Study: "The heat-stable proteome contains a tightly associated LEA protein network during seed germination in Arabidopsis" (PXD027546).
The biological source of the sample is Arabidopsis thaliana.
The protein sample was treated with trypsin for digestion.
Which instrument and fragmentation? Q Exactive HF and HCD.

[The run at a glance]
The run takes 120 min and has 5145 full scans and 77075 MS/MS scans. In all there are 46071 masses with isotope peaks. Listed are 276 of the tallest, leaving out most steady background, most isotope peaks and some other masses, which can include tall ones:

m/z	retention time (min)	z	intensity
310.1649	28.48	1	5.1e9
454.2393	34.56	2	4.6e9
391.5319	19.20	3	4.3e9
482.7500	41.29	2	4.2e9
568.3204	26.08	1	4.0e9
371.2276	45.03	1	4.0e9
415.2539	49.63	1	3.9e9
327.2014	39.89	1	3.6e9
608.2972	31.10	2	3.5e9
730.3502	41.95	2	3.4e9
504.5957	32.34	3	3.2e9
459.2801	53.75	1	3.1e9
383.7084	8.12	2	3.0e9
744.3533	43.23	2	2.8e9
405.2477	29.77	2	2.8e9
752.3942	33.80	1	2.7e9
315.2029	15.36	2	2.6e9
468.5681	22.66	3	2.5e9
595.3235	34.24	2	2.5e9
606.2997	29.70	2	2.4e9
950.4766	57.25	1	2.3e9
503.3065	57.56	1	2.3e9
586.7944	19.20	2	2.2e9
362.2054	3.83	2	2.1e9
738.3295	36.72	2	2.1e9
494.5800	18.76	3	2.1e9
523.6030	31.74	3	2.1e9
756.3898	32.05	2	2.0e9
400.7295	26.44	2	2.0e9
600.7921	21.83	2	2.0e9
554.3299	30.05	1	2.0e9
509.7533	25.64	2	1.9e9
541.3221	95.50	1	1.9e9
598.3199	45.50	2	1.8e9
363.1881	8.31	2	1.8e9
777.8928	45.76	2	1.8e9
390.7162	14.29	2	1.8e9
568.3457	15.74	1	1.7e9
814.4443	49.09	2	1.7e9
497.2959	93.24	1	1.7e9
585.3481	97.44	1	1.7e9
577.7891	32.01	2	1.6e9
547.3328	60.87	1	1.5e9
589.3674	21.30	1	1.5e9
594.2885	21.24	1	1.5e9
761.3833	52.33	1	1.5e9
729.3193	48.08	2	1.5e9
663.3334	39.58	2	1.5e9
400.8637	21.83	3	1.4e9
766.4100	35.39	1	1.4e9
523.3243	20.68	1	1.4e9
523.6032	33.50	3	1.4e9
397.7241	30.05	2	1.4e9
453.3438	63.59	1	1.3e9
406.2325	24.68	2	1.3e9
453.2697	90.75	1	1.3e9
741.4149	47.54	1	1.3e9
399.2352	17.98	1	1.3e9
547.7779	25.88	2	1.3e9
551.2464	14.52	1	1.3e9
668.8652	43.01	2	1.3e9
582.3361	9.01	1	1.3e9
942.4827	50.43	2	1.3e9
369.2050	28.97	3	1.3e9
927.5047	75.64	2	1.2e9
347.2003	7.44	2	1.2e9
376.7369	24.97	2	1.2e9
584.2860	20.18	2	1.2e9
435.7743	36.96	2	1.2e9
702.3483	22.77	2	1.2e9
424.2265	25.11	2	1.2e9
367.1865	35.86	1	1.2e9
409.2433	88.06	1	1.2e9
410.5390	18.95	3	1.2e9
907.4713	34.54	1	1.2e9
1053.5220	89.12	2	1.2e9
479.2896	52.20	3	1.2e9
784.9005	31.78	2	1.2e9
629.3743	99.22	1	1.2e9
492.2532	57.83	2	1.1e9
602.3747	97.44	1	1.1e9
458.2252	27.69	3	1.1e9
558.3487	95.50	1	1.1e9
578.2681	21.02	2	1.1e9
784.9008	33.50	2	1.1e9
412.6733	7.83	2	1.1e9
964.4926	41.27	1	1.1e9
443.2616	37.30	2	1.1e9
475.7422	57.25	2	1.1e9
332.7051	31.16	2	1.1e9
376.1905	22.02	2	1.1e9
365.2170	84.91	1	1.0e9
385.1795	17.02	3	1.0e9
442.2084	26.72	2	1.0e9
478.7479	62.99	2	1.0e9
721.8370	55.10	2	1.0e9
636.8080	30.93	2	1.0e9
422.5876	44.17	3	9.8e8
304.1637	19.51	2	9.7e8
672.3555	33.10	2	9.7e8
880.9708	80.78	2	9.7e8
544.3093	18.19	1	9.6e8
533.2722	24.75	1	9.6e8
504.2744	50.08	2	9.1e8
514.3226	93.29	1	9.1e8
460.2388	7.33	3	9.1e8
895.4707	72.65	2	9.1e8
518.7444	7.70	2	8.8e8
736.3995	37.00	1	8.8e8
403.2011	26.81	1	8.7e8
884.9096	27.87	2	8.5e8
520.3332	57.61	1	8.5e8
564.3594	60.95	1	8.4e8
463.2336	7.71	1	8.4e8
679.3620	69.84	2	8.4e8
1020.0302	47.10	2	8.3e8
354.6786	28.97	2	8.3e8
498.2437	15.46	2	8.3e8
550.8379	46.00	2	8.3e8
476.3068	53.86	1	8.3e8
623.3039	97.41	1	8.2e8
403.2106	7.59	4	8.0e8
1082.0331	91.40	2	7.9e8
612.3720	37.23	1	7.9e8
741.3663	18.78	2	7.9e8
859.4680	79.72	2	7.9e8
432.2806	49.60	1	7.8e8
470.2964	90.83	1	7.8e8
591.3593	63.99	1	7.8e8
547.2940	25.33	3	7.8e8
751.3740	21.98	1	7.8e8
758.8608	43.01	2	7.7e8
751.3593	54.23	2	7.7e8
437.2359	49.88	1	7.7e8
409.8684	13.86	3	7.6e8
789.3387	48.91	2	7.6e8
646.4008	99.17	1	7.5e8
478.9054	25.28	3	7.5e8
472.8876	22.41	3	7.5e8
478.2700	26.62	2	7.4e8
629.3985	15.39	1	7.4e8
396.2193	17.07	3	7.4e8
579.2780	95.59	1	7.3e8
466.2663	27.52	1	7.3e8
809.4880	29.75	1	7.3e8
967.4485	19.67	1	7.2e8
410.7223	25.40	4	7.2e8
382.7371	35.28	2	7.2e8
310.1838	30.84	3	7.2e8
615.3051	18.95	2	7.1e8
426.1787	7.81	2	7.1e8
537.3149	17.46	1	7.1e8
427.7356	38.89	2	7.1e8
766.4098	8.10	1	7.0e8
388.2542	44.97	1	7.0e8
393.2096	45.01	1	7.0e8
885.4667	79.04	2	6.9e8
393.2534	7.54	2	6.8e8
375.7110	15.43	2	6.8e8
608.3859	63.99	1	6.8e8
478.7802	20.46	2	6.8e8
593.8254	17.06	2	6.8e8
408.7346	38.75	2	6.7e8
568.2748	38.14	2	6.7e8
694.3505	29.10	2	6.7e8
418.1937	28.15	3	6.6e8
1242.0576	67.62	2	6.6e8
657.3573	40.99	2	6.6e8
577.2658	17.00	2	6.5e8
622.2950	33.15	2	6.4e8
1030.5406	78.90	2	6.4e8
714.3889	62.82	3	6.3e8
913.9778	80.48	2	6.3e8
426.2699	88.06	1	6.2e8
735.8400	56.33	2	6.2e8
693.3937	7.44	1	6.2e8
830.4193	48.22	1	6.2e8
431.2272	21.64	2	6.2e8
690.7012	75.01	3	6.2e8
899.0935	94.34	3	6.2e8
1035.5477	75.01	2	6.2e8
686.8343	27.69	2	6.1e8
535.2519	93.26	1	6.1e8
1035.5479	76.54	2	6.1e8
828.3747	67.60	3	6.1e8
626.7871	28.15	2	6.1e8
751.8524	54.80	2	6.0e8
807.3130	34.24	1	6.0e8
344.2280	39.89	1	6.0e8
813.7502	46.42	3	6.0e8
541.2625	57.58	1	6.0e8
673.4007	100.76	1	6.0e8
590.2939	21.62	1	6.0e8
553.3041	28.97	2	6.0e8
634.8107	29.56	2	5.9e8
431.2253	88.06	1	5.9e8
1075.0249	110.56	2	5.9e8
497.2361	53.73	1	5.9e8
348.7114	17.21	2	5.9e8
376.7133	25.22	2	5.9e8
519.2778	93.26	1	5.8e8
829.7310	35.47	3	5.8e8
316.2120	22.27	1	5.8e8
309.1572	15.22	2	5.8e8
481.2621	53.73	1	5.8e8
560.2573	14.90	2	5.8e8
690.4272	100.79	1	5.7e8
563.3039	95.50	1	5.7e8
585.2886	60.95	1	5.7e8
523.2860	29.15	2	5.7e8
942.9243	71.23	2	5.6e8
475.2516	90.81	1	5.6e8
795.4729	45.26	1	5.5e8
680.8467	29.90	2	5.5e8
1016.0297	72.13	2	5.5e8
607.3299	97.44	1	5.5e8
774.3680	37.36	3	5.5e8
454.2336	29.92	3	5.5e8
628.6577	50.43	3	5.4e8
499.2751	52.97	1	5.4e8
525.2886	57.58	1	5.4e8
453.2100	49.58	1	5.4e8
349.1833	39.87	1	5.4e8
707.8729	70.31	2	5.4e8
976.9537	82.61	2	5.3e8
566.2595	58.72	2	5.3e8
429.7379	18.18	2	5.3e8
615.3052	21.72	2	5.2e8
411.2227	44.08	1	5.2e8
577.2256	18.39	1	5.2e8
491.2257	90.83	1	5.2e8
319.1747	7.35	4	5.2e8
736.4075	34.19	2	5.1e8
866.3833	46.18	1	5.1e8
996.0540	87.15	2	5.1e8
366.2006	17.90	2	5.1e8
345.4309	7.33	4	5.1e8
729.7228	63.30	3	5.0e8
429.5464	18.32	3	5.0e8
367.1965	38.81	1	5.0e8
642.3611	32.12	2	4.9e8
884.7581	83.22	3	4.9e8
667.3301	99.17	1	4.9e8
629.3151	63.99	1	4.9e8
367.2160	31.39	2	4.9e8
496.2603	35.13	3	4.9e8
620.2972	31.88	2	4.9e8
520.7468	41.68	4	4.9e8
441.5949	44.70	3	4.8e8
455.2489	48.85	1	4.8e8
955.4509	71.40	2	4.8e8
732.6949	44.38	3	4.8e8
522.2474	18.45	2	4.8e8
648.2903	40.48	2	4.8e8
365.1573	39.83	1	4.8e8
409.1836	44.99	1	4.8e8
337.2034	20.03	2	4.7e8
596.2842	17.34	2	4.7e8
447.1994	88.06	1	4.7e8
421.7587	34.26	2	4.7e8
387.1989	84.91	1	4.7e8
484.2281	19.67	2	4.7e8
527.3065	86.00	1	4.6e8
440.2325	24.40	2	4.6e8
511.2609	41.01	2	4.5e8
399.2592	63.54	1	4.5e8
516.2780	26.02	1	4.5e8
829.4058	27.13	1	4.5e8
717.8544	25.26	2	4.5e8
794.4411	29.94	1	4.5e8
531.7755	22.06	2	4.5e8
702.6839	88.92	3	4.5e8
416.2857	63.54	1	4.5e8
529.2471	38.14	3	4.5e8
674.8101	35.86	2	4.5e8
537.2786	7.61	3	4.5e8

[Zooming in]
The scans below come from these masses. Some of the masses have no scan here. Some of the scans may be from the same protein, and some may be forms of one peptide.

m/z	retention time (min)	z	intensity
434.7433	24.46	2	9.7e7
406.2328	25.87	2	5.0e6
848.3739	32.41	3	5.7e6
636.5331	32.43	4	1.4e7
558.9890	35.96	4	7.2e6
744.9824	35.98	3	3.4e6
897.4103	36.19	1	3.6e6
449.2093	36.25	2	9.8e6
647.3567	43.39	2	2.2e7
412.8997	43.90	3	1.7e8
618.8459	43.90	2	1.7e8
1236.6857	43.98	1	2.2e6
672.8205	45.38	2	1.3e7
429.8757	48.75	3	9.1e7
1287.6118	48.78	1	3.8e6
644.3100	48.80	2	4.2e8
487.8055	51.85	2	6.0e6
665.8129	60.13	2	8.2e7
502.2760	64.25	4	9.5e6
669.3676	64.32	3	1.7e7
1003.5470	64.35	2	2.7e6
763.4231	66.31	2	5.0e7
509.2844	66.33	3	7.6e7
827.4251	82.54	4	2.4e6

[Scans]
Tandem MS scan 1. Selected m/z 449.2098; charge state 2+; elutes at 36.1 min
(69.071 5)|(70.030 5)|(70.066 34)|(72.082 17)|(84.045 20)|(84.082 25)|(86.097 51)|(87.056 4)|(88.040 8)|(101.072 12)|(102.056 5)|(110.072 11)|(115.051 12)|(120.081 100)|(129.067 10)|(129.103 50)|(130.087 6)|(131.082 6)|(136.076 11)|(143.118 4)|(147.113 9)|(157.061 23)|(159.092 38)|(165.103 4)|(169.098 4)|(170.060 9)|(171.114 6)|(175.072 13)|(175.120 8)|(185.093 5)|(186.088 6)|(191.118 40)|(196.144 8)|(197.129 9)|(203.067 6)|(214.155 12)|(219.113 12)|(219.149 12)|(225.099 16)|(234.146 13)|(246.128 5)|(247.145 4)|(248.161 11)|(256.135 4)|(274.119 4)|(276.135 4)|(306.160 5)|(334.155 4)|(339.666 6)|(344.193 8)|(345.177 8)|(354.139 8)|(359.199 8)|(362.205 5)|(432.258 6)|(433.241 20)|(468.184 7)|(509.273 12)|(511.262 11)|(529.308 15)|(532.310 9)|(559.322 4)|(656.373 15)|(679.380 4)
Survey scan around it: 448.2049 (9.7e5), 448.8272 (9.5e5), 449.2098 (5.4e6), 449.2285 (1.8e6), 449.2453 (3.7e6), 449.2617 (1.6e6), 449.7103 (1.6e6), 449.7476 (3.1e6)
Ranking: {"SDWFQSK": "fairly confident, 85%"}
Fragment annotation: 84.045 -> Imm-Q-NH3, 84.082 -> Imm-K-NH3, 88.040 -> Imm-D, 101.072 -> Imm-Q, 120.081 -> Imm-F, 129.103 -> y1-H2O+, 130.087 -> y1-NH3+, 147.113 -> y1+, 159.092 -> Imm-W, 175.072 -> a2+, 203.067 -> b2+, 234.146 -> y2+, 339.666 -> y5-NH3++, 344.193 -> y3-H2O+, 345.177 -> y3-NH3+, 362.205 -> y3+, 509.273 -> y4+

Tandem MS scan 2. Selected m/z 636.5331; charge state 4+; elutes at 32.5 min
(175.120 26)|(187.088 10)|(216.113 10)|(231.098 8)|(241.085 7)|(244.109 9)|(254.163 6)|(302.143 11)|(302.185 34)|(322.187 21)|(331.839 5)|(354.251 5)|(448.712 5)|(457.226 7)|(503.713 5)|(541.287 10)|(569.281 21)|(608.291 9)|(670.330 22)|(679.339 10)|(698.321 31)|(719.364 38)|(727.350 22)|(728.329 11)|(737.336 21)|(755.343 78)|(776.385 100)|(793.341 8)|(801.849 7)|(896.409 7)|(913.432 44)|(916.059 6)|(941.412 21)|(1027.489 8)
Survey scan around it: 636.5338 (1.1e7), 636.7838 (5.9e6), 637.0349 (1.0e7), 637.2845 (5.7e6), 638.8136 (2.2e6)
Ranking: {"RPGGGSGEGWEEESTNHPYH[+57.0215]FR": "tentative, 55%", "RPGGGSGEGWEEESTNH[+57.0215]PYHFR": "doubtful, 20%"}
Too few site-determining ions to place the modification firmly.
Fragment annotation (best match): 175.120 -> y1+, 216.113 -> int GW-CO, 244.109 -> int GW, 254.163 -> b2+, 322.187 -> y2+, 448.712 -> y6-NH3++, 457.226 -> y6++, 541.287 -> a7+, 569.281 -> b7+, 608.291 -> y9++, 670.330 -> a8+, 679.339 -> y4+, 698.321 -> b8+, 727.350 -> a9+, 728.329 -> y11-H2O++, 737.336 -> y11++, 755.343 -> b9+, 776.385 -> y5+, 793.341 -> y12-NH3++, 801.849 -> y12++, 896.409 -> y6-NH3+, 913.432 -> y6+, 941.412 -> b10+, 1027.489 -> y7+

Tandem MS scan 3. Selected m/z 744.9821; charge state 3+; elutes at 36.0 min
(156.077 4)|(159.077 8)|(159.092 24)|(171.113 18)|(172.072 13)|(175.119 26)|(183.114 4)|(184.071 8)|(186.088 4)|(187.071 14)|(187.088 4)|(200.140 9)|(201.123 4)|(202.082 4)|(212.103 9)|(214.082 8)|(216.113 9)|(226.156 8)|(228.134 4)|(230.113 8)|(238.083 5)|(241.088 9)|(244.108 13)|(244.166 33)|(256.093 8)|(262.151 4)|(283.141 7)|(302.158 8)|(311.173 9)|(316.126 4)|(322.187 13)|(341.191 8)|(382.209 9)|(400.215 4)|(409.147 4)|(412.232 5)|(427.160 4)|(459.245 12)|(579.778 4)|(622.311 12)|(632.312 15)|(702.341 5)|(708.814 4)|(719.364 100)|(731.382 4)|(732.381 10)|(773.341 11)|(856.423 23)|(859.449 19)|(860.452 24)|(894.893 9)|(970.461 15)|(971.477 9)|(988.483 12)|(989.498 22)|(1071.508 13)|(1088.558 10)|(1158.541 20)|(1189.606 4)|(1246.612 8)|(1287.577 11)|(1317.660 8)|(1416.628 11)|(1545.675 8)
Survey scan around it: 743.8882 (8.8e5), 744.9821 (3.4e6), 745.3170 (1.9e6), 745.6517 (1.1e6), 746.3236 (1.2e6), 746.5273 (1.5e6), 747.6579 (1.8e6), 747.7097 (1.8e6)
Ranking: {"GGGSGEGWEEESTNHPYHFR": "confident, 99%"}
Fragment annotation: 159.077 -> int GE-CO, 159.092 -> Imm-W, 172.072 -> b3+, 175.119 -> y1+, 184.071 -> int GGS-H2O, 187.071 -> int GE, 202.082 -> int GGS, 216.113 -> int GW-CO, 244.108 -> int GW, 316.126 -> b5+, 322.187 -> y2+, 427.160 -> b6-H2O+, 459.245 -> y3+, 579.778 -> y9++, 622.311 -> y4+, 702.341 -> y5-NH3+, 708.814 -> y11++, 719.364 -> y5+, 773.341 -> y12++, 856.423 -> y6+, 894.893 -> y14++, 970.461 -> y7+, 1071.508 -> y8+, 1158.541 -> y9+, 1287.577 -> y10+, 1416.628 -> y11+, 1545.675 -> y12+

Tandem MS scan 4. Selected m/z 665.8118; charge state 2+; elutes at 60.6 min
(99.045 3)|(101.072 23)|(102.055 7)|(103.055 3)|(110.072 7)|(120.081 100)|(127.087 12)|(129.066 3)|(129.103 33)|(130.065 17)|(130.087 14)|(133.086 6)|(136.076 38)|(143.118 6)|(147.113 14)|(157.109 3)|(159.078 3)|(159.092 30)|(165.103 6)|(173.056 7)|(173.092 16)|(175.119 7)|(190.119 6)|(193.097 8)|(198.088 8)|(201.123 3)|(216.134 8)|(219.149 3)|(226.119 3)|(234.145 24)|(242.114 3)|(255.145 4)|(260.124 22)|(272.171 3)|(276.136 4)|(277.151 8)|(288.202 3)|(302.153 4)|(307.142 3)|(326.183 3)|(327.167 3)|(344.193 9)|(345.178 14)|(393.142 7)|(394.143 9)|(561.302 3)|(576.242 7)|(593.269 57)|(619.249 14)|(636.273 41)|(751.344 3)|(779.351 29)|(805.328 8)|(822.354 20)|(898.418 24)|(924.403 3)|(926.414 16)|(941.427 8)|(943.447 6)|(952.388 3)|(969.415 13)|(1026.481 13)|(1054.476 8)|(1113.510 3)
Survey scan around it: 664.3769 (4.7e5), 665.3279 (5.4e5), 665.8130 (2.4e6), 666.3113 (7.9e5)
Relative to scan 1, this peptide measures about 433.20 Da heavier. Recurring here: that scan's y1+ and y2+. Moved by the same mass: that scan's b2+ to 636.273 (b5+ here).
Ranking: {"[+43.0058]-RSFSDWFQSK": "tentative, 55%"}
Fragment annotation: 101.072 -> Imm-Q, 120.081 -> Imm-F, 129.103 -> y1-H2O+, 130.087 -> y1-NH3+, 147.113 -> y1+, 159.092 -> Imm-W, 216.134 -> y2-H2O+, 234.145 -> y2+, 276.136 -> int FQ, 344.193 -> y3-H2O+, 345.178 -> y3-NH3+, 619.249 -> b5-NH3+, 636.273 -> b5+, 805.328 -> b6-NH3+, 822.354 -> b6+, 941.427 -> a7+, 952.388 -> b7-NH3+, 969.415 -> b7+, 1113.510 -> y9-H2O+

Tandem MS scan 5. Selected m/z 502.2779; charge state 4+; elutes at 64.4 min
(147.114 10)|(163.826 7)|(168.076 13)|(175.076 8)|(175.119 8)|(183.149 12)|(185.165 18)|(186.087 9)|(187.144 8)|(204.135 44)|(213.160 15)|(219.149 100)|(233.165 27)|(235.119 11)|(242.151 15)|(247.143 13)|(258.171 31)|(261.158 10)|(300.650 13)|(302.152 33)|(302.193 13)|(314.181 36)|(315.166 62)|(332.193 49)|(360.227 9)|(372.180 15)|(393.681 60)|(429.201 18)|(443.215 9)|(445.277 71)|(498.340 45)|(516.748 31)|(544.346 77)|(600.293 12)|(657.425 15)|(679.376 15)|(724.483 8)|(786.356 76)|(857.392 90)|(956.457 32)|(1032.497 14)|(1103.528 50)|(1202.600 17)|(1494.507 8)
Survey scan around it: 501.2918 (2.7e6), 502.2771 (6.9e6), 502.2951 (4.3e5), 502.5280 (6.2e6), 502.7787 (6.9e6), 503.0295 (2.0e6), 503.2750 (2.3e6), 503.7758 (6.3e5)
Ranking: {"FVPHHLDADAVFIVLQGK": "confident, 99%"}
Fragment annotation: 147.114 -> y1+, 185.165 -> int IV-CO, 186.087 -> int QG, 204.135 -> y2+, 213.160 -> int IV, 219.149 -> a2+, 233.165 -> int FI-CO, 235.119 -> int PH, 242.151 -> int LQ, 247.143 -> b2+, 261.158 -> int FI, 314.181 -> y3-H2O+, 315.166 -> y3-NH3+, 332.193 -> y3+, 360.227 -> int VFI, 372.180 -> int PHH, 445.277 -> y4+, 516.748 -> b9++, 544.346 -> y5+, 600.293 -> int PHHLD, 657.425 -> y6+, 1032.497 -> b9+, 1103.528 -> b10+, 1202.600 -> b11+

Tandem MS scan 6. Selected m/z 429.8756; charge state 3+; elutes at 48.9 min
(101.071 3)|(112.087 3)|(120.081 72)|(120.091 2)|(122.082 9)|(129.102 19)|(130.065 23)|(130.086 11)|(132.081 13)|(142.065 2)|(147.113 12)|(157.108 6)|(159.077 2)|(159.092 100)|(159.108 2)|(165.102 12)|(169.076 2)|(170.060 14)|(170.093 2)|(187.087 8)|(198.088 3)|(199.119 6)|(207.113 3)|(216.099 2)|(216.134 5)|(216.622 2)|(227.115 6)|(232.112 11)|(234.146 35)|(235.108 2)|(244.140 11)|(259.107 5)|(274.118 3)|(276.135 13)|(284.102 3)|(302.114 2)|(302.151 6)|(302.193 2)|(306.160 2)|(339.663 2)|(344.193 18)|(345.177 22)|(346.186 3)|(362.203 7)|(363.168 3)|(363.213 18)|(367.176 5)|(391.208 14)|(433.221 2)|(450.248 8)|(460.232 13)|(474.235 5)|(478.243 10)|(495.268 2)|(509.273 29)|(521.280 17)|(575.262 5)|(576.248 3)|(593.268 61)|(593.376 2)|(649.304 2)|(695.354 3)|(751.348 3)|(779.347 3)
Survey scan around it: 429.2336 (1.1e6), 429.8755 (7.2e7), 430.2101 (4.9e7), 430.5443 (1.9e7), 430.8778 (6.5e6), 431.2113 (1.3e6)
Relative to scan 1, the neutral mass is about 390.20 Da heavier. Recurring here: that scan's y1+, y2+, y3+ and y4+. Moved by the same mass: that scan's b2+ to 593.268 (b5+ here).
Ranking: {"RSFSDWFQSK": "confident, 99%"}
Fragment annotation: 101.071 -> Imm-Q, 112.087 -> Imm-R-NH3, 120.081 -> Imm-F, 129.102 -> y1-H2O+, 130.086 -> y1-NH3+, 147.113 -> y1+, 159.092 -> Imm-W, 198.088 -> int QS-H2O, 207.113 -> int SF-CO, 216.099 -> int QS, 216.134 -> y2-H2O+, 227.115 -> b2-NH3+, 234.146 -> y2+, 235.108 -> int SF, 244.140 -> b2+, 274.118 -> int DW-CO, 276.135 -> int FQ, 302.114 -> int DW, 339.663 -> y5-NH3++, 344.193 -> y3-H2O+, 345.177 -> y3-NH3+, 362.203 -> y3+, 363.168 -> int FQS, 363.213 -> a3+, 391.208 -> b3+, 450.248 -> a4+, 460.232 -> b4-H2O+, 478.243 -> b4+, 509.273 -> y4+, 575.262 -> b5-H2O+, 576.248 -> b5-NH3+, 593.268 -> b5+, 695.354 -> y5+, 779.347 -> b6+

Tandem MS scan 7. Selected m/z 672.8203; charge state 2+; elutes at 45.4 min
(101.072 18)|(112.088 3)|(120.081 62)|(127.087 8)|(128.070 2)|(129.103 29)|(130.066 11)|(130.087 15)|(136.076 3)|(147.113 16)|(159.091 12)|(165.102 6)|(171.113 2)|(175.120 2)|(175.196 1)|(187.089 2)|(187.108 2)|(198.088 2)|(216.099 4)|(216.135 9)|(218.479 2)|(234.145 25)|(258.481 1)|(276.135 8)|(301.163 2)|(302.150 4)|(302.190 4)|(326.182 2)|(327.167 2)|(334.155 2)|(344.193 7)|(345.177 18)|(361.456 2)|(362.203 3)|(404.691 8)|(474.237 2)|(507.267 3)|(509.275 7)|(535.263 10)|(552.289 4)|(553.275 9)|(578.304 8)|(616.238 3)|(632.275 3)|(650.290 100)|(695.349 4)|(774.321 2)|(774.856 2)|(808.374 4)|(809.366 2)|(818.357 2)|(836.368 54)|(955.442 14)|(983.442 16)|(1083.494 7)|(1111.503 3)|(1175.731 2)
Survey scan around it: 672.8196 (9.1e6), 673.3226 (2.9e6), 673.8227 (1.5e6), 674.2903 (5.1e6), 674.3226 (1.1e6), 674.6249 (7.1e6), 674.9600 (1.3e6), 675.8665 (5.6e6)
Compared with scan 6, the neutral mass is about 57.02 Da heavier. Recurring here: that scan's y1+, y2+, y3+, y4+ and y5+. Moved by the same mass: scan 6's b2+ to 301.163, b4+ to 535.263, b5+ to 650.290, b6+ to 836.368.
Ranking: {"[+57.0215]-RSFSDWFQSK": "leaning, 70%"}
Fragment annotation: 101.072 -> Imm-Q, 112.088 -> Imm-R-NH3, 120.081 -> Imm-F, 129.103 -> y1-H2O+, 130.087 -> y1-NH3+, 147.113 -> y1+, 159.091 -> Imm-W, 198.088 -> int QS-H2O, 216.099 -> int QS, 216.135 -> y2-H2O+, 234.145 -> y2+, 276.135 -> int FQ, 301.163 -> b2+, 334.155 -> int WF, 344.193 -> y3-H2O+, 345.177 -> y3-NH3+, 362.203 -> y3+, 507.267 -> a4+, 509.275 -> y4+, 535.263 -> b4+, 632.275 -> b5-H2O+, 650.290 -> b5+, 695.349 -> y5+, 808.374 -> a6+, 818.357 -> b6-H2O+, 836.368 -> b6+, 955.442 -> a7+, 983.442 -> b7+, 1111.503 -> b8+

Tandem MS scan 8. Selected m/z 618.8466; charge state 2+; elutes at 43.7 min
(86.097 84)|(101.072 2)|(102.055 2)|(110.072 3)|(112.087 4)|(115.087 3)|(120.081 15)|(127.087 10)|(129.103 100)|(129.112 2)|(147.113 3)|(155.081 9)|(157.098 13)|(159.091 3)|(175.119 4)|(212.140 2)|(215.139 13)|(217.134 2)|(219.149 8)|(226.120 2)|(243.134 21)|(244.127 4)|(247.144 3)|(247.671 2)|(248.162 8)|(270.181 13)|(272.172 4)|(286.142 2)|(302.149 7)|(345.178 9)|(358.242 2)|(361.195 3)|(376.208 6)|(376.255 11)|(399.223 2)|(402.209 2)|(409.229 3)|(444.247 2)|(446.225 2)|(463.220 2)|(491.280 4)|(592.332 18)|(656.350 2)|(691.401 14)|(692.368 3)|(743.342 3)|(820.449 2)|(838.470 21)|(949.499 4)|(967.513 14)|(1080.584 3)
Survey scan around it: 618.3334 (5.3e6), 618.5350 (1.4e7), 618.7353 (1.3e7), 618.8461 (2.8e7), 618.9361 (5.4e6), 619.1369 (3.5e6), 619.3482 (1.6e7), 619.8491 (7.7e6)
Ranking: {"GVIEFVTDKTK": "confident, 99%"}
Fragment annotation: 86.097 -> Imm-L/I, 102.055 -> Imm-E, 120.081 -> Imm-F, 129.103 -> a2+, 147.113 -> y1+, 157.098 -> b2+, 215.139 -> int IE-CO, 219.149 -> int FV-CO, 243.134 -> int IE, 244.127 -> int DK, 247.144 -> int FV, 248.162 -> y2+, 270.181 -> b3+, 345.178 -> int TDK, 358.242 -> y3-H2O+, 376.255 -> y3+, 399.223 -> b4+, 444.247 -> int VTDK, 446.225 -> int TDKT, 463.220 -> int FVTD, 491.280 -> y4+, 592.332 -> y5+, 691.401 -> y6+, 820.449 -> y7-H2O+, 838.470 -> y7+, 949.499 -> y8-H2O+, 967.513 -> y8+, 1080.584 -> y9+

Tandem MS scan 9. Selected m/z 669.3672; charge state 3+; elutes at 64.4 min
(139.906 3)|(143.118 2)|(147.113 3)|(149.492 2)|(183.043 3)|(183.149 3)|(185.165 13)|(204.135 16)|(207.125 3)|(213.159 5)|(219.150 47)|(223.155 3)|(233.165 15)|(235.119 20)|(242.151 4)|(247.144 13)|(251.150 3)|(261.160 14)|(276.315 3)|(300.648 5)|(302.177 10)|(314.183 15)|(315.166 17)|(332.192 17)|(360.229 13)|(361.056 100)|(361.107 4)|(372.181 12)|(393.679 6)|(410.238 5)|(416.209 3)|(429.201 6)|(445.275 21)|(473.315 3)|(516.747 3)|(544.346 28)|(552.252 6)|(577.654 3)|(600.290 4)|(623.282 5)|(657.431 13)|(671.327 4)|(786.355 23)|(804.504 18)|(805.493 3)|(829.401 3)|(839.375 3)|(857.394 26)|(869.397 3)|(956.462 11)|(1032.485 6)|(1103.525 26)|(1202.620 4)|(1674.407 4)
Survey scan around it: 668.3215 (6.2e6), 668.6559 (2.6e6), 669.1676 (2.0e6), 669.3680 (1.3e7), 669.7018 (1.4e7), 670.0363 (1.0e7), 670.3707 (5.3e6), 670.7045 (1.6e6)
Same neutral mass as scan 5, in a different charge state and at about the same time. The peaks in common include that scan's b9++, b10+, y1+, y2+, y3+, y4+, y5+ and y6+.
Ranking: {"FVPHHLDADAVFIVLQGK": "confident, 99%"}
Fragment annotation: 147.113 -> y1+, 204.135 -> y2+, 219.150 -> a2+, 247.144 -> b2+, 314.183 -> y3-H2O+, 315.166 -> y3-NH3+, 332.192 -> y3+, 360.229 -> int VFI, 372.181 -> int PHH, 445.275 -> y4+, 473.315 -> int FIVL, 516.747 -> b9++, 544.346 -> y5+, 600.290 -> int PHHLD, 657.431 -> y6+, 671.327 -> int PHHLDA, 804.504 -> y7+, 1032.485 -> b9+, 1103.525 -> b10+

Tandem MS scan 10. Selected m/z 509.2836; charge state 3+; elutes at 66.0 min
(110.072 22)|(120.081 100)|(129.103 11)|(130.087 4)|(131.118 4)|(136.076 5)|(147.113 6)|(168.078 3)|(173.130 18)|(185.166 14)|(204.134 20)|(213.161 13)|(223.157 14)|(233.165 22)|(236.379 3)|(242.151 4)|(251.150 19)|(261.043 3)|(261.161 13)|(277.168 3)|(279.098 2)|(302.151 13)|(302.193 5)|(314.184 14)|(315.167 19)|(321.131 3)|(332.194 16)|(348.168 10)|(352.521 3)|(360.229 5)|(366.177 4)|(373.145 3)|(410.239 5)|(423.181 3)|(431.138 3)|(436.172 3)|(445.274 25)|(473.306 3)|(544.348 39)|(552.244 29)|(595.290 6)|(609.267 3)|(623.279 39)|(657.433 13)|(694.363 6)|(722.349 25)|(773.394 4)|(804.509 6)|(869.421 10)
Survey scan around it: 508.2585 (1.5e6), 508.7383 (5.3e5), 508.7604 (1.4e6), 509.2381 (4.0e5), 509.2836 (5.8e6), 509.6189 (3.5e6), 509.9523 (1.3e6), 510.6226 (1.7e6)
Against scan 9, this peptide measures about 480.25 Da lighter. Shared peaks include that scan's y1+, y2+, y3+, y4+, y5+, y6+ and y7+. Shifted by that mass: that scan's b9+ to 552.244 (b5+ here), b10+ to 623.279 (b6+ here).
Ranking: {"HLDADAVFIVLQGK": "confident, 99%"}
Fragment annotation: 110.072 -> Imm-H, 120.081 -> Imm-F, 129.103 -> y1-H2O+, 130.087 -> y1-NH3+, 147.113 -> y1+, 185.166 -> int IV-CO, 204.134 -> y2+, 213.161 -> int IV, 223.157 -> a2+, 233.165 -> int FI-CO, 242.151 -> int LQ, 251.150 -> b2+, 261.161 -> int FI, 314.184 -> y3-H2O+, 315.167 -> y3-NH3+, 332.194 -> y3+, 348.168 -> b3-H2O+, 360.229 -> int VFI, 366.177 -> b3+, 445.274 -> y4+, 544.348 -> y5+, 552.244 -> b5+, 595.290 -> a6+, 623.279 -> b6+, 657.433 -> y6+, 722.349 -> b7+, 804.509 -> y7+, 869.421 -> b8+

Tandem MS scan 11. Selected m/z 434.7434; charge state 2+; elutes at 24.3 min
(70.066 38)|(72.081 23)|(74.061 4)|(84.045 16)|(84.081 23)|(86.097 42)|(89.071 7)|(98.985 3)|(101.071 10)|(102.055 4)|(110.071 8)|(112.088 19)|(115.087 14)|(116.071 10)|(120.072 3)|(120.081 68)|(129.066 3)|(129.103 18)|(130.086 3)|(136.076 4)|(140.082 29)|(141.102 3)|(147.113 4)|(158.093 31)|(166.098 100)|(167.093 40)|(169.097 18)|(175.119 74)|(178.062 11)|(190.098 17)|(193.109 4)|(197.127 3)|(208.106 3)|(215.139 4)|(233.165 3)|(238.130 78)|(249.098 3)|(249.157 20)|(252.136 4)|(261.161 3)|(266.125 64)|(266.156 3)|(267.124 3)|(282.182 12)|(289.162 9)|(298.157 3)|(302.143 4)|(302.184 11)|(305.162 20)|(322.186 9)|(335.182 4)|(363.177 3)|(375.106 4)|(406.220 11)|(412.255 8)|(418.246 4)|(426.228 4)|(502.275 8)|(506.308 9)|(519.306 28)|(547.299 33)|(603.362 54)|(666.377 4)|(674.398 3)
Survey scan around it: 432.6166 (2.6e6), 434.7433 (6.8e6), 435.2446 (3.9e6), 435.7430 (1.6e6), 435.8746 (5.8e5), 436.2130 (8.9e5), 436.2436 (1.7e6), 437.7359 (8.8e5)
Ranking: {"H[+57.0215]APALFR": "leaning, 65%", "[+57.0215]-HAPALFR": "doubtful, 25%"}
Too few site-determining ions to place the modification firmly.
Fragment annotation (best match): 70.066 -> Imm-P, 86.097 -> Imm-L/I, 110.071 -> Imm-H, 112.088 -> Imm-R-NH3, 120.081 -> Imm-F, 141.102 -> int AP-CO, 158.093 -> y1-NH3+, 167.093 -> a1+, 169.097 -> int AP, 175.119 -> y1+, 233.165 -> int LF-CO, 238.130 -> a2+, 261.161 -> int LF, 266.125 -> b2+, 282.182 -> int PAL, 302.184 -> y5++, 305.162 -> y2-NH3+, 322.186 -> y2+, 335.182 -> a3+, 363.177 -> b3+, 418.246 -> y3-NH3+, 426.228 -> prec-NH3++, 506.308 -> y4+, 519.306 -> a5+, 547.299 -> b5+, 603.362 -> y5+, 674.398 -> y6+

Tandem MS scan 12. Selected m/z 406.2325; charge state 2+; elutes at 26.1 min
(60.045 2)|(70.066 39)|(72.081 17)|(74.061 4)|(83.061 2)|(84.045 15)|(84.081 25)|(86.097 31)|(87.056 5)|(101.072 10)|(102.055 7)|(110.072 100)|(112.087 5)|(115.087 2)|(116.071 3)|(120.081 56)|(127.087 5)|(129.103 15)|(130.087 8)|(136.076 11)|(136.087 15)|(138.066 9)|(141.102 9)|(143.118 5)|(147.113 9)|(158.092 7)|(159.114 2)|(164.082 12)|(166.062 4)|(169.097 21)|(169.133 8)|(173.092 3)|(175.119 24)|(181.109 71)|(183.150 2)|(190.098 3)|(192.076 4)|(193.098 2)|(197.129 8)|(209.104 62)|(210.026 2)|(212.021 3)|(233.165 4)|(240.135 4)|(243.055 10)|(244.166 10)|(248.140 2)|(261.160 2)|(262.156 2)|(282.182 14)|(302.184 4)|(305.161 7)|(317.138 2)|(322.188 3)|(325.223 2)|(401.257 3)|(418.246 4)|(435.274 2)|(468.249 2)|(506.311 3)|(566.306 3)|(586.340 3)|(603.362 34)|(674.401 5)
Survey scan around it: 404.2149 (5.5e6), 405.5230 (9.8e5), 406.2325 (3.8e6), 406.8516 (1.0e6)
Ranking: {"HAPALFR": "confident, 99%"}
Fragment annotation: 70.066 -> Imm-P, 86.097 -> Imm-L/I, 110.072 -> Imm-H, 112.087 -> Imm-R-NH3, 120.081 -> Imm-F, 141.102 -> int AP-CO, 158.092 -> y1-NH3+, 169.097 -> int AP, 175.119 -> y1+, 181.109 -> a2+, 209.104 -> b2+, 233.165 -> int LF-CO, 240.135 -> int APA, 261.160 -> int LF, 282.182 -> int PAL, 302.184 -> y5++, 305.161 -> y2-NH3+, 322.188 -> y2+, 418.246 -> y3-NH3+, 435.274 -> y3+, 506.311 -> y4+, 586.340 -> y5-NH3+, 603.362 -> y5+, 674.401 -> y6+

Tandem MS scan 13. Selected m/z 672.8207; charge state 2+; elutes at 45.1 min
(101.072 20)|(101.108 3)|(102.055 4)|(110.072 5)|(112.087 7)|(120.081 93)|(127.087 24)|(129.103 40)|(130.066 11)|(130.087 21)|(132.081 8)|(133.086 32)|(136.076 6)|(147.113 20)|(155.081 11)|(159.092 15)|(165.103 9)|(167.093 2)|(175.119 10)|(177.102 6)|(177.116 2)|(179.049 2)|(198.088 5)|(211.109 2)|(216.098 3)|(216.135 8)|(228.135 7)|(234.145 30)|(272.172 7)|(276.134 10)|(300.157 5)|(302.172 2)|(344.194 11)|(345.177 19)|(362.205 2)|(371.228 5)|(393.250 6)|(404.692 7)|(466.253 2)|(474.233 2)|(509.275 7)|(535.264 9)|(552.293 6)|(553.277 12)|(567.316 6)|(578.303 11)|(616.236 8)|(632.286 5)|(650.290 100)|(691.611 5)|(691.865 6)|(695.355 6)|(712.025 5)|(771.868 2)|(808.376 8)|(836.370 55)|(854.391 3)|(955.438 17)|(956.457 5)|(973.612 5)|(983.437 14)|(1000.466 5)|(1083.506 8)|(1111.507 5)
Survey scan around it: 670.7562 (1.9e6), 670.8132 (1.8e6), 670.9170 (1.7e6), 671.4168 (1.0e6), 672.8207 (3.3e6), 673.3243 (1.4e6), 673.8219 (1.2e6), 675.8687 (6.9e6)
Compared with scan 6, this peptide measures about 57.02 Da heavier. Recurring here: scan 6's y1+, y2+, y3+, y4+ and y5+. Moved by the same mass: that scan's b4+ to 535.264, b5+ to 650.290, b6+ to 836.370.
Ranking: {"[+57.0215]-RSFSDWFQSK": "leaning, 65%"}
Fragment annotation: 101.072 -> Imm-Q, 101.108 -> Imm-K, 112.087 -> Imm-R-NH3, 120.081 -> Imm-F, 129.103 -> y1-H2O+, 130.087 -> y1-NH3+, 147.113 -> y1+, 159.092 -> Imm-W, 198.088 -> int QS-H2O, 216.098 -> int QS, 216.135 -> y2-H2O+, 234.145 -> y2+, 276.134 -> int FQ, 344.194 -> y3-H2O+, 345.177 -> y3-NH3+, 362.205 -> y3+, 509.275 -> y4+, 535.264 -> b4+, 632.286 -> b5-H2O+, 650.290 -> b5+, 695.355 -> y5+, 808.376 -> a6+, 836.370 -> b6+, 955.438 -> a7+, 983.437 -> b7+, 1083.506 -> a8+, 1111.507 -> b8+

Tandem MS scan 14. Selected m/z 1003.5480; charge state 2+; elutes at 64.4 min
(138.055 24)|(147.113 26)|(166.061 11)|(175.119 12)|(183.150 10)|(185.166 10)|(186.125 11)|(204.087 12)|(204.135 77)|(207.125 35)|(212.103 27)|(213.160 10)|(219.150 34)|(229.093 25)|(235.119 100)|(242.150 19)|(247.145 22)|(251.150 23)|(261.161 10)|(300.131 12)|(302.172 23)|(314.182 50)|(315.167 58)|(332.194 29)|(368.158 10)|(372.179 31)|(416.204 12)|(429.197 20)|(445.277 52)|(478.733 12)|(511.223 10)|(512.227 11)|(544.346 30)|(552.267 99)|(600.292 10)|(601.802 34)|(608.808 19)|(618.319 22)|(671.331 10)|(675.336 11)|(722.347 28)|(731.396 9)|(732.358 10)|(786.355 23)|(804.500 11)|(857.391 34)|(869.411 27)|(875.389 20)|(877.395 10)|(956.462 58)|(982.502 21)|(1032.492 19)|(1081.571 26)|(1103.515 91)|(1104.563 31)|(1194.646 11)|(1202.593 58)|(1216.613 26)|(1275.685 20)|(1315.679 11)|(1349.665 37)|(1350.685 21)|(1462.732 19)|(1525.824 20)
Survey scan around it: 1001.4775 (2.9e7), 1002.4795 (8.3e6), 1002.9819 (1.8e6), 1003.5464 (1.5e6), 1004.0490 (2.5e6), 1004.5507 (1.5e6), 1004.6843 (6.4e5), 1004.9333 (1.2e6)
Same neutral mass as scan 5, in a different charge state and at about the same time. The peaks in common include that scan's b2+, b9+, b11+, y1+, y2+, y3+, y4+ and y5+.
Ranking: {"FVPHHLDADAVFIVLQGK": "confident, 99%"}
Fragment annotation: 147.113 -> y1+, 185.166 -> int IV-CO, 186.125 -> y2-H2O+, 204.135 -> y2+, 207.125 -> int PH-CO, 213.160 -> int IV, 219.150 -> a2+, 235.119 -> int PH, 242.150 -> int LQ, 247.145 -> b2+, 251.150 -> int HL, 261.161 -> int FI, 314.182 -> y3-H2O+, 315.167 -> y3-NH3+, 332.194 -> y3+, 372.179 -> int PHH, 445.277 -> y4+, 544.346 -> y5+, 552.267 -> b10++, 600.292 -> int PHHLD, 601.802 -> b11++, 618.319 -> b5+, 671.331 -> int PHHLDA, 675.336 -> b12++, 731.396 -> b6+, 804.500 -> y7+, 1032.492 -> b9+, 1202.593 -> b11+, 1275.685 -> y12+, 1349.665 -> b12+

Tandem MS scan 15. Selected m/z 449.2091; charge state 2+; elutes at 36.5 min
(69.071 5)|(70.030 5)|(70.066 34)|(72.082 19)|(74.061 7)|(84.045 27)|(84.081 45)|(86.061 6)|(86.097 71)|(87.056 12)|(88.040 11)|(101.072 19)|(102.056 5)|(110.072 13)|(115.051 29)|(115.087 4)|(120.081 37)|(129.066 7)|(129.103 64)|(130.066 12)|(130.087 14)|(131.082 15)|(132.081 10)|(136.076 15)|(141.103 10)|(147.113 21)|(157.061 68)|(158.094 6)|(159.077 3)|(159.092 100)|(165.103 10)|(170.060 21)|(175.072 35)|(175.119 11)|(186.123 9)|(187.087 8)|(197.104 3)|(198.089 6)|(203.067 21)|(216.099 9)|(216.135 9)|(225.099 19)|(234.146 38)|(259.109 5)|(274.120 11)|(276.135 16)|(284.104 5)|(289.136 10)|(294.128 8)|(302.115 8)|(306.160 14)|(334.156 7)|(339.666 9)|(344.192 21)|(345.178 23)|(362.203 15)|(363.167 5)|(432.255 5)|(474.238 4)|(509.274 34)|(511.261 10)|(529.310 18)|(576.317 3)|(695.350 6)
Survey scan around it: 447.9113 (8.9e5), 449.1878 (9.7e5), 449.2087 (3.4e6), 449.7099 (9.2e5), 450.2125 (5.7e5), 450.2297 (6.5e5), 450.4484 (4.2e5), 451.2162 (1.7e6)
Same precursor as scan 1 and at about the same time. Shared peaks include scan 1's b2+, y1+, y2+, y3+ and y4+.
Ranking: {"SDWFQSK": "confident, 99%"}
Fragment annotation: 84.045 -> Imm-Q-NH3, 84.081 -> Imm-K-NH3, 88.040 -> Imm-D, 101.072 -> Imm-Q, 120.081 -> Imm-F, 129.103 -> y1-H2O+, 130.087 -> y1-NH3+, 147.113 -> y1+, 159.092 -> Imm-W, 175.072 -> a2+, 203.067 -> b2+, 216.135 -> y2-H2O+, 234.146 -> y2+, 339.666 -> y5-NH3++, 344.192 -> y3-H2O+, 345.178 -> y3-NH3+, 362.203 -> y3+, 363.167 -> int FQS, 509.274 -> y4+, 695.350 -> y5+

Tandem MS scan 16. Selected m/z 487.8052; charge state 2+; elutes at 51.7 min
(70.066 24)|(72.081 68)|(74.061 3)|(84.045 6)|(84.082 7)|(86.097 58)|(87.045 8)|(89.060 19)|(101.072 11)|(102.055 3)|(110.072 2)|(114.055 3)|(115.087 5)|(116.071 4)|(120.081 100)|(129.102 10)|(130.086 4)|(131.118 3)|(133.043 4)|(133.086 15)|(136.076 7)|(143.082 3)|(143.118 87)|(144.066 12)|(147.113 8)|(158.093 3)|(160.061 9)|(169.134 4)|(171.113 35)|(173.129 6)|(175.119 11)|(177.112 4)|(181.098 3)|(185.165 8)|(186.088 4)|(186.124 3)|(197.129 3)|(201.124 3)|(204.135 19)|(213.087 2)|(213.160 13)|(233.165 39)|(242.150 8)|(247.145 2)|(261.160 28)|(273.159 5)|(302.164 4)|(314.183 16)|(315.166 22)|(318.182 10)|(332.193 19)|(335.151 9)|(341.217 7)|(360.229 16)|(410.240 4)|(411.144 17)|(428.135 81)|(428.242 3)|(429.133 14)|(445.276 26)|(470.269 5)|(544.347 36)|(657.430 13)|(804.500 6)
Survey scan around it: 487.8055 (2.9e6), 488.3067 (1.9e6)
Against scan 10, this peptide measures about 551.23 Da lighter. The peaks in common include that scan's y1+, y2+, y3+, y4+, y5+, y6+ and y7+. Shifted by that mass: scan 10's b7+ to 171.113 (b2+ here), b8+ to 318.182 (b3+ here).
Ranking: {"AVFIVLQGK": "confident, 99%"}
Fragment annotation: 72.081 -> Imm-V, 84.045 -> Imm-Q-NH3, 84.082 -> Imm-K-NH3, 86.097 -> Imm-L/I, 101.072 -> Imm-Q, 120.081 -> Imm-F, 129.102 -> y1-H2O+, 130.086 -> y1-NH3+, 143.118 -> a2+, 147.113 -> y1+, 158.093 -> int QG-CO, 171.113 -> b2+, 185.165 -> int IV-CO, 186.088 -> int QG, 186.124 -> y2-H2O+, 204.135 -> y2+, 213.160 -> int IV, 233.165 -> int FI-CO, 242.150 -> int LQ, 247.145 -> int VF, 261.160 -> int FI, 314.183 -> y3-H2O+, 315.166 -> y3-NH3+, 318.182 -> b3+, 332.193 -> y3+, 341.217 -> int VLQ, 360.229 -> int VFI, 445.276 -> y4+, 544.347 -> y5+, 657.430 -> y6+, 804.500 -> y7+

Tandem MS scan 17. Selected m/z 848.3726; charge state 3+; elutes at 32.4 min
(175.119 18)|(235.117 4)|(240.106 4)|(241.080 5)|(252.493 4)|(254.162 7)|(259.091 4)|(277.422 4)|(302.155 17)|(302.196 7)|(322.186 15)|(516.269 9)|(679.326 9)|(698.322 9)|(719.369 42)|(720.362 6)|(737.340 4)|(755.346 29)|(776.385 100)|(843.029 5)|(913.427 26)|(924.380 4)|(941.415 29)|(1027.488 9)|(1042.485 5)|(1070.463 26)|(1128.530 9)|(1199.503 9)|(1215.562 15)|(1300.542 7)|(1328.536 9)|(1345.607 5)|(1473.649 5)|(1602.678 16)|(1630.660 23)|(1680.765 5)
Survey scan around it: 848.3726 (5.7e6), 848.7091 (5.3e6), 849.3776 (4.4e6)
Ranking: {"RPGGGSGEGWEEESTNHPYH[+57.0215]FR": "fairly confident, 90%"}
Fragment annotation: 175.119 -> y1+, 235.117 -> int HP, 241.080 -> int EE-H2O, 254.162 -> b2+, 259.091 -> int EE, 322.186 -> y2+, 516.269 -> y3+, 679.326 -> y4+, 698.322 -> b8+, 737.340 -> y11++, 755.346 -> b9+, 776.385 -> y5+, 913.427 -> y6+, 924.380 -> b10-NH3+, 941.415 -> b10+, 1027.488 -> y7+, 1070.463 -> b11+, 1128.530 -> y8+, 1199.503 -> b12+, 1215.562 -> y9+, 1328.536 -> b13+, 1473.649 -> y11+, 1602.678 -> y12+, 1630.660 -> b16+

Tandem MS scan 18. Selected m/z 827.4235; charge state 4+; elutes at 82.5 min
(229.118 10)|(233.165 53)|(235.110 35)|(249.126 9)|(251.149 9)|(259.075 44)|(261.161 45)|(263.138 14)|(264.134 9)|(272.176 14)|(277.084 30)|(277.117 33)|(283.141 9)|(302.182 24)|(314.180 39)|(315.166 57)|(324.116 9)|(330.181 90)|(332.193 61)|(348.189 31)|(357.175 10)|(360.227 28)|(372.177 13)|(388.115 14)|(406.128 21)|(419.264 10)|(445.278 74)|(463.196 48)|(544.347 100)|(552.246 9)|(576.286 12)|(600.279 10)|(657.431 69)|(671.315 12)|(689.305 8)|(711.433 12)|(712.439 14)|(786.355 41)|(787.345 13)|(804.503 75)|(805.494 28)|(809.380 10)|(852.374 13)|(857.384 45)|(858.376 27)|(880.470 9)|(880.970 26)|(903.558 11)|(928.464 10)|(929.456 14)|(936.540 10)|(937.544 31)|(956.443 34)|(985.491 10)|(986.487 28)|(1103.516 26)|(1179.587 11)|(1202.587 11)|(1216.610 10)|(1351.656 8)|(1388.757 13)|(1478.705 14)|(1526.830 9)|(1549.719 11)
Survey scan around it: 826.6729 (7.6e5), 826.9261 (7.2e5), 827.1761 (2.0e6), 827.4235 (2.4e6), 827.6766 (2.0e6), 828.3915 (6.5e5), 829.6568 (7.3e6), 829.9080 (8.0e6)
Ranking: {"FSLVEM[+15.9949]EPTTFFVPHHLDADAVFIVLQGK isolated at M+3": "fairly confident, 90%"}
Fragment annotation: 235.110 -> b2+, 315.166 -> y3-NH3+, 330.181 -> b3-H2O+, 332.193 -> y3+, 348.189 -> b3+, 357.175 -> int ADAV, 360.227 -> int VFI, 372.177 -> int PHH, 388.115 -> int EM[+15.9949]E-H2O, 406.128 -> int EM[+15.9949]E, 445.278 -> y4+, 544.347 -> y5+, 657.431 -> y6+, 804.503 -> y7+, 852.374 -> b7+, 880.470 -> y16++, 880.970 -> y16++ M+1, 903.558 -> y8+, 986.487 -> b9-CH4SO+, 1388.757 -> y13+

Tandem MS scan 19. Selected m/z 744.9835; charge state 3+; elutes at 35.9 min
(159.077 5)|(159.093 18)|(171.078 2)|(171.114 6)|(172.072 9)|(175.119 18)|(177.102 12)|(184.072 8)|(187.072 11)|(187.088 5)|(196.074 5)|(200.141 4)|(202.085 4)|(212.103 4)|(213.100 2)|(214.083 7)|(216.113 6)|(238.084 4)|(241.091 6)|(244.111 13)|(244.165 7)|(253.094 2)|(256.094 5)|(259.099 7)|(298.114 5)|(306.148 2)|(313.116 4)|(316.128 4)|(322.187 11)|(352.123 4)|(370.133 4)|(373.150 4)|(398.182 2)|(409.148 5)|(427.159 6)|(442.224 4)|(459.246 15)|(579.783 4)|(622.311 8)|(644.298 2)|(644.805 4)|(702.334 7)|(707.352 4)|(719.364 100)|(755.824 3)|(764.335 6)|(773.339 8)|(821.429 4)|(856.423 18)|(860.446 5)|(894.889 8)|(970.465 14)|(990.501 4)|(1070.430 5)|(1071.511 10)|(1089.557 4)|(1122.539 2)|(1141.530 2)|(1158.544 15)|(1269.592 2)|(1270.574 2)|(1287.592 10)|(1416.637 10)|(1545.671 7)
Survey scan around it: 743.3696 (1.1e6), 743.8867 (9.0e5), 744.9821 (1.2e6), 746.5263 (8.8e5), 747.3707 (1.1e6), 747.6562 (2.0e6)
Same precursor as scan 3 and at about the same time. Recurring here: that scan's y8+, y9+, y9++, y10+, y11+, y12+, y12++ and y14++.
Ranking: {"GGGSGEGWEEESTNHPYHFR": "confident, 99%"}
Fragment annotation: 159.077 -> int GE-CO, 159.093 -> Imm-W, 172.072 -> b3+, 175.119 -> y1+, 184.072 -> int GGS-H2O, 187.072 -> int GE, 202.085 -> int GGS, 241.091 -> b4-H2O+, 298.114 -> b5-H2O+, 316.128 -> b5+, 322.187 -> y2+, 373.150 -> int EGW, 398.182 -> int HPY, 427.159 -> b6-H2O+, 442.224 -> y3-NH3+, 459.246 -> y3+, 579.783 -> y9++, 622.311 -> y4+, 644.298 -> y10++, 702.334 -> y5-NH3+, 719.364 -> y5+, 764.335 -> y12-H2O++, 773.339 -> y12++, 856.423 -> y6+, 894.889 -> y14++, 970.465 -> y7+, 1071.511 -> y8+, 1141.530 -> y9-NH3+, 1158.544 -> y9+, 1269.592 -> y10-H2O+, 1270.574 -> y10-NH3+, 1287.592 -> y10+, 1416.637 -> y11+, 1545.671 -> y12+

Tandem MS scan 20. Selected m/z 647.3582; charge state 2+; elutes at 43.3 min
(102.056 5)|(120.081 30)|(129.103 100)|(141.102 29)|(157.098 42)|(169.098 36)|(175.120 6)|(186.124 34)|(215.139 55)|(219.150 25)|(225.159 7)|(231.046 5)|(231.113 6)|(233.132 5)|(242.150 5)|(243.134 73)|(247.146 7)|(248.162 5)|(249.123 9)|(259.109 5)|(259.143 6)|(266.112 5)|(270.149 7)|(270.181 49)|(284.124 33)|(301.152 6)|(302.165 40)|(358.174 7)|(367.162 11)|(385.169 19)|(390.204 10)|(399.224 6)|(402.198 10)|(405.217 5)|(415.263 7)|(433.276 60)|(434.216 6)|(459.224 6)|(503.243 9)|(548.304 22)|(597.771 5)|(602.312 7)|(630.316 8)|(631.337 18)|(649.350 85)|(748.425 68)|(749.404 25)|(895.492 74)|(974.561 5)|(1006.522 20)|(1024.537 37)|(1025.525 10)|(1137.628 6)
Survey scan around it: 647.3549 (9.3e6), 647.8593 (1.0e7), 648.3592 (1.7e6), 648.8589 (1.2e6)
Against scan 8, this peptide measures about 57.02 Da heavier. Recurring here: scan 8's b2+, b3+, b4+ and y2+. Shifted by that mass: that scan's y3+ to 433.276, y4+ to 548.304, y5+ to 649.350, y6+ to 748.425, y7+ to 895.492.
Ranking: {"GVIEFVTDK[+57.0215]TK": "leaning, 75%"}
Fragment annotation: 102.056 -> Imm-E, 120.081 -> Imm-F, 129.103 -> a2+, 157.098 -> b2+, 215.139 -> int IE-CO, 219.150 -> int FV-CO, 243.134 -> int IE, 247.146 -> int FV, 248.162 -> y2+, 270.181 -> b3+, 301.152 -> int DK[+57.0215], 390.204 -> int IEF, 399.224 -> b4+, 402.198 -> int TDK[+57.0215], 415.263 -> y3-H2O+, 433.276 -> y3+, 548.304 -> y4+, 631.337 -> y5-H2O+, 649.350 -> y5+, 748.425 -> y6+, 895.492 -> y7+, 1006.522 -> y8-H2O+, 1024.537 -> y8+, 1137.628 -> y9+

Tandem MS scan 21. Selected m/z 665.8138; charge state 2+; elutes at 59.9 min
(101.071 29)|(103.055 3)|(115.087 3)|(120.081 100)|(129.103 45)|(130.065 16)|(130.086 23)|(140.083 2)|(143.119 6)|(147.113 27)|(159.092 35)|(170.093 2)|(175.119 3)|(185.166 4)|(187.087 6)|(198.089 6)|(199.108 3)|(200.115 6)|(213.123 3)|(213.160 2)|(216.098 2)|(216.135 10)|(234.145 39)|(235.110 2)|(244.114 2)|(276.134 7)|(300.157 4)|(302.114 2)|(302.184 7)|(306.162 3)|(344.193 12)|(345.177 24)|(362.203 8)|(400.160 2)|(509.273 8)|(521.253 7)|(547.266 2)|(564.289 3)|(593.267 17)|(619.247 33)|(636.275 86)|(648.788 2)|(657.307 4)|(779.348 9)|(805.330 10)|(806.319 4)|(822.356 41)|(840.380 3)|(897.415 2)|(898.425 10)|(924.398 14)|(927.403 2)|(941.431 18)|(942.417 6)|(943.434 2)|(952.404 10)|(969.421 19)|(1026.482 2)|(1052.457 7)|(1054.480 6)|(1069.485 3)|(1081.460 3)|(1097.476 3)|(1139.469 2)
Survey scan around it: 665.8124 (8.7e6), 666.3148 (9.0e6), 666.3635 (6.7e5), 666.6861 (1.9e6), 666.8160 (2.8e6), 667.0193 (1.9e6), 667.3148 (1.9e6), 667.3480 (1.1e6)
Compared with scan 6, the neutral mass is about 43.01 Da heavier. The peaks in common include that scan's y1+, y2+, y3+ and y4+. Shifted by that mass: scan 6's b4+ to 521.253, b5+ to 636.275, b6+ to 822.356.
Ranking: {"[+43.0058]-RSFSDWFQSK": "fairly confident, 85%"}
Fragment annotation: 101.071 -> Imm-Q, 120.081 -> Imm-F, 129.103 -> y1-H2O+, 130.086 -> y1-NH3+, 147.113 -> y1+, 159.092 -> Imm-W, 198.089 -> int QS-H2O, 200.115 -> b1+, 216.098 -> int QS, 216.135 -> y2-H2O+, 234.145 -> y2+, 235.110 -> int SF, 276.134 -> int FQ, 302.114 -> int DW, 344.193 -> y3-H2O+, 345.177 -> y3-NH3+, 362.203 -> y3+, 509.273 -> y4+, 521.253 -> b4+, 619.247 -> b5-NH3+, 636.275 -> b5+, 657.307 -> prec-NH3++, 805.330 -> b6-NH3+, 822.356 -> b6+, 897.415 -> y7+, 941.431 -> a7+, 952.404 -> b7-NH3+, 969.421 -> b7+, 1026.482 -> y8-H2O+, 1069.485 -> a8+, 1097.476 -> b8+

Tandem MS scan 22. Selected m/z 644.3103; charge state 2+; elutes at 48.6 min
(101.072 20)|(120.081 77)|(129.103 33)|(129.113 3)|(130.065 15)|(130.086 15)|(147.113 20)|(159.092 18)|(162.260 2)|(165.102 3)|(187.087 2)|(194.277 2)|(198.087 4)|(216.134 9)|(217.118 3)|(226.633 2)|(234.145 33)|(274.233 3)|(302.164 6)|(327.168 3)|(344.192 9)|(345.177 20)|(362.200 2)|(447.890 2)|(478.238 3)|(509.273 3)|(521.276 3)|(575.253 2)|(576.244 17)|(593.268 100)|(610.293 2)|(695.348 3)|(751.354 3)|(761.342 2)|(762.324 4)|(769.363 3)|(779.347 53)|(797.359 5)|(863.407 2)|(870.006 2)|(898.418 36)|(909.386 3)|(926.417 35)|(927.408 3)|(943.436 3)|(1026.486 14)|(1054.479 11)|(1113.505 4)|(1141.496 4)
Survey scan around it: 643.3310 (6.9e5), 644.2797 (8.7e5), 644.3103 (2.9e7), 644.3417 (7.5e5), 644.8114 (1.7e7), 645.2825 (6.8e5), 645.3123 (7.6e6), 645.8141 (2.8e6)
Same neutral mass as scan 6, in a different charge state and at about the same time. The peaks in common include scan 6's b4+, b5+, b6+, y1+, y2+, y3+, y4+ and y5+.
Ranking: {"RSFSDWFQSK": "confident, 99%"}
Fragment annotation: 101.072 -> Imm-Q, 120.081 -> Imm-F, 129.103 -> y1-H2O+, 129.113 -> a1+, 130.086 -> y1-NH3+, 147.113 -> y1+, 159.092 -> Imm-W, 216.134 -> y2-H2O+, 217.118 -> y2-NH3+, 234.145 -> y2+, 344.192 -> y3-H2O+, 345.177 -> y3-NH3+, 362.200 -> y3+, 478.238 -> b4+, 509.273 -> y4+, 575.253 -> b5-H2O+, 576.244 -> b5-NH3+, 593.268 -> b5+, 695.348 -> y5+, 751.354 -> a6+, 761.342 -> b6-H2O+, 762.324 -> b6-NH3+, 779.347 -> b6+, 898.418 -> a7+, 909.386 -> b7-NH3+, 926.417 -> b7+, 1026.486 -> a8+, 1054.479 -> b8+, 1113.505 -> y9-H2O+, 1141.496 -> b9+

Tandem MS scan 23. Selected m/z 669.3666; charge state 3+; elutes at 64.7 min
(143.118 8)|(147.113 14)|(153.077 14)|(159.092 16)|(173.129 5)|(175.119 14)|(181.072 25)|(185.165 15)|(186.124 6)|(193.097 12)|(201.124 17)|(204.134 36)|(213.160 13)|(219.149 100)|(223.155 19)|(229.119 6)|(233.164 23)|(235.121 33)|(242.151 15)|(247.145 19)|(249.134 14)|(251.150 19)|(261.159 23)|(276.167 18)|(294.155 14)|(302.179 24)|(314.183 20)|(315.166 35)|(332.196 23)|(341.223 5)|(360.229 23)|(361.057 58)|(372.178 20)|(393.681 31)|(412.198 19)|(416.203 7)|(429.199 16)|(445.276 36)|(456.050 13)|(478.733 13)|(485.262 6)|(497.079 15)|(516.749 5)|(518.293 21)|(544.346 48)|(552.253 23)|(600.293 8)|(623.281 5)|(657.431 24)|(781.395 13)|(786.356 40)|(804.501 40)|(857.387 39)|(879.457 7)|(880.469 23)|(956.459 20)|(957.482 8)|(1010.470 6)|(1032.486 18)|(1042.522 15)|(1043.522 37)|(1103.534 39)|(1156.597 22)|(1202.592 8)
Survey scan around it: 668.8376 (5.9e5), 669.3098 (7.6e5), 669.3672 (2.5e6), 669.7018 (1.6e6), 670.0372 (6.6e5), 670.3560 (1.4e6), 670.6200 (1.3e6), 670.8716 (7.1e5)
Same precursor as scan 9 and at about the same time. Shared peaks include that scan's b10+, y1+, y2+, y3+, y4+, y5+, y6+ and y7+.
Ranking: {"FVPHHLDADAVFIVLQGK": "confident, 99%"}
Fragment annotation: 147.113 -> y1+, 186.124 -> y2-H2O+, 204.134 -> y2+, 219.149 -> a2+, 247.145 -> b2+, 314.183 -> y3-H2O+, 315.166 -> y3-NH3+, 332.196 -> y3+, 360.229 -> int VFI, 372.178 -> int PHH, 445.276 -> y4+, 485.262 -> int PHHL, 516.749 -> b9++, 544.346 -> y5+, 600.293 -> b5-H2O+, 657.431 -> y6+, 804.501 -> y7+, 880.469 -> y16++, 1032.486 -> b9+, 1103.534 -> b10+, 1202.592 -> b11+

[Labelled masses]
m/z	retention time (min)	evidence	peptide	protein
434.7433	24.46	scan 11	H[+57.0215]APALFR (site uncertain)	PAP85
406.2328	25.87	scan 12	HAPALFR	PAP85
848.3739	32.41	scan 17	RPGGGSGEGWEEESTNHPYH[+57.0215]FR	PAP85
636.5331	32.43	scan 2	RPGGGSGEGWEEESTNHPYH[+57.0215]FR (uncertain)	PAP85, if the peptide is right
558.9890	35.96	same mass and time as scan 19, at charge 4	GGGSGEGWEEESTNHPYHFR	PAP85
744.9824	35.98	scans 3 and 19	GGGSGEGWEEESTNHPYHFR	PAP85
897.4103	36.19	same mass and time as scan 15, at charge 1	SDWFQSK	PAP85
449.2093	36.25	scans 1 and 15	SDWFQSK	PAP85
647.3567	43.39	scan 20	GVIEFVTDK[+57.0215]TK (uncertain)	PAP85, if the peptide is right
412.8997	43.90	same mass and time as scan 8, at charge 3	GVIEFVTDKTK	PAP85
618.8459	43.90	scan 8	GVIEFVTDKTK	PAP85
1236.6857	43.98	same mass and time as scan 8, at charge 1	GVIEFVTDKTK	PAP85
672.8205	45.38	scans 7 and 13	[+57.0215]-RSFSDWFQSK (uncertain)	PAP85, if the peptide is right
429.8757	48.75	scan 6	RSFSDWFQSK	PAP85
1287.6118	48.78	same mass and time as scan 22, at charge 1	RSFSDWFQSK	PAP85
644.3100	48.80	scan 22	RSFSDWFQSK	PAP85
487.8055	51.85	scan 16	AVFIVLQGK	PAP85
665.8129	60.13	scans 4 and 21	[+43.0058]-RSFSDWFQSK	PAP85
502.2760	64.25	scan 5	FVPHHLDADAVFIVLQGK	PAP85
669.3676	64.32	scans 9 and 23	FVPHHLDADAVFIVLQGK	PAP85
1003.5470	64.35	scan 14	FVPHHLDADAVFIVLQGK	PAP85
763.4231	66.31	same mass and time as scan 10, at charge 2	HLDADAVFIVLQGK	PAP85
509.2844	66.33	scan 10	HLDADAVFIVLQGK	PAP85
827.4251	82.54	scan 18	FSLVEM[+15.9949]EPTTFFVPHHLDADAVFIVLQGK isolated at M+3	PAP85

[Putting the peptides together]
- Scans 1, 3, 5, 6, 8, 9, 10, 11, 12, 14, 15, 16, 17, 18, 19, 21, 22 and 23: 10 peptides of Vicilin-like seed storage protein At3g22640 (PAP85, Q9LUJ7). These scans cover residues 46-67, 69-78, 91-97 and 104-143 of its 486 residues. Scans 2, 4, 7, 13 and 20 may belong here too.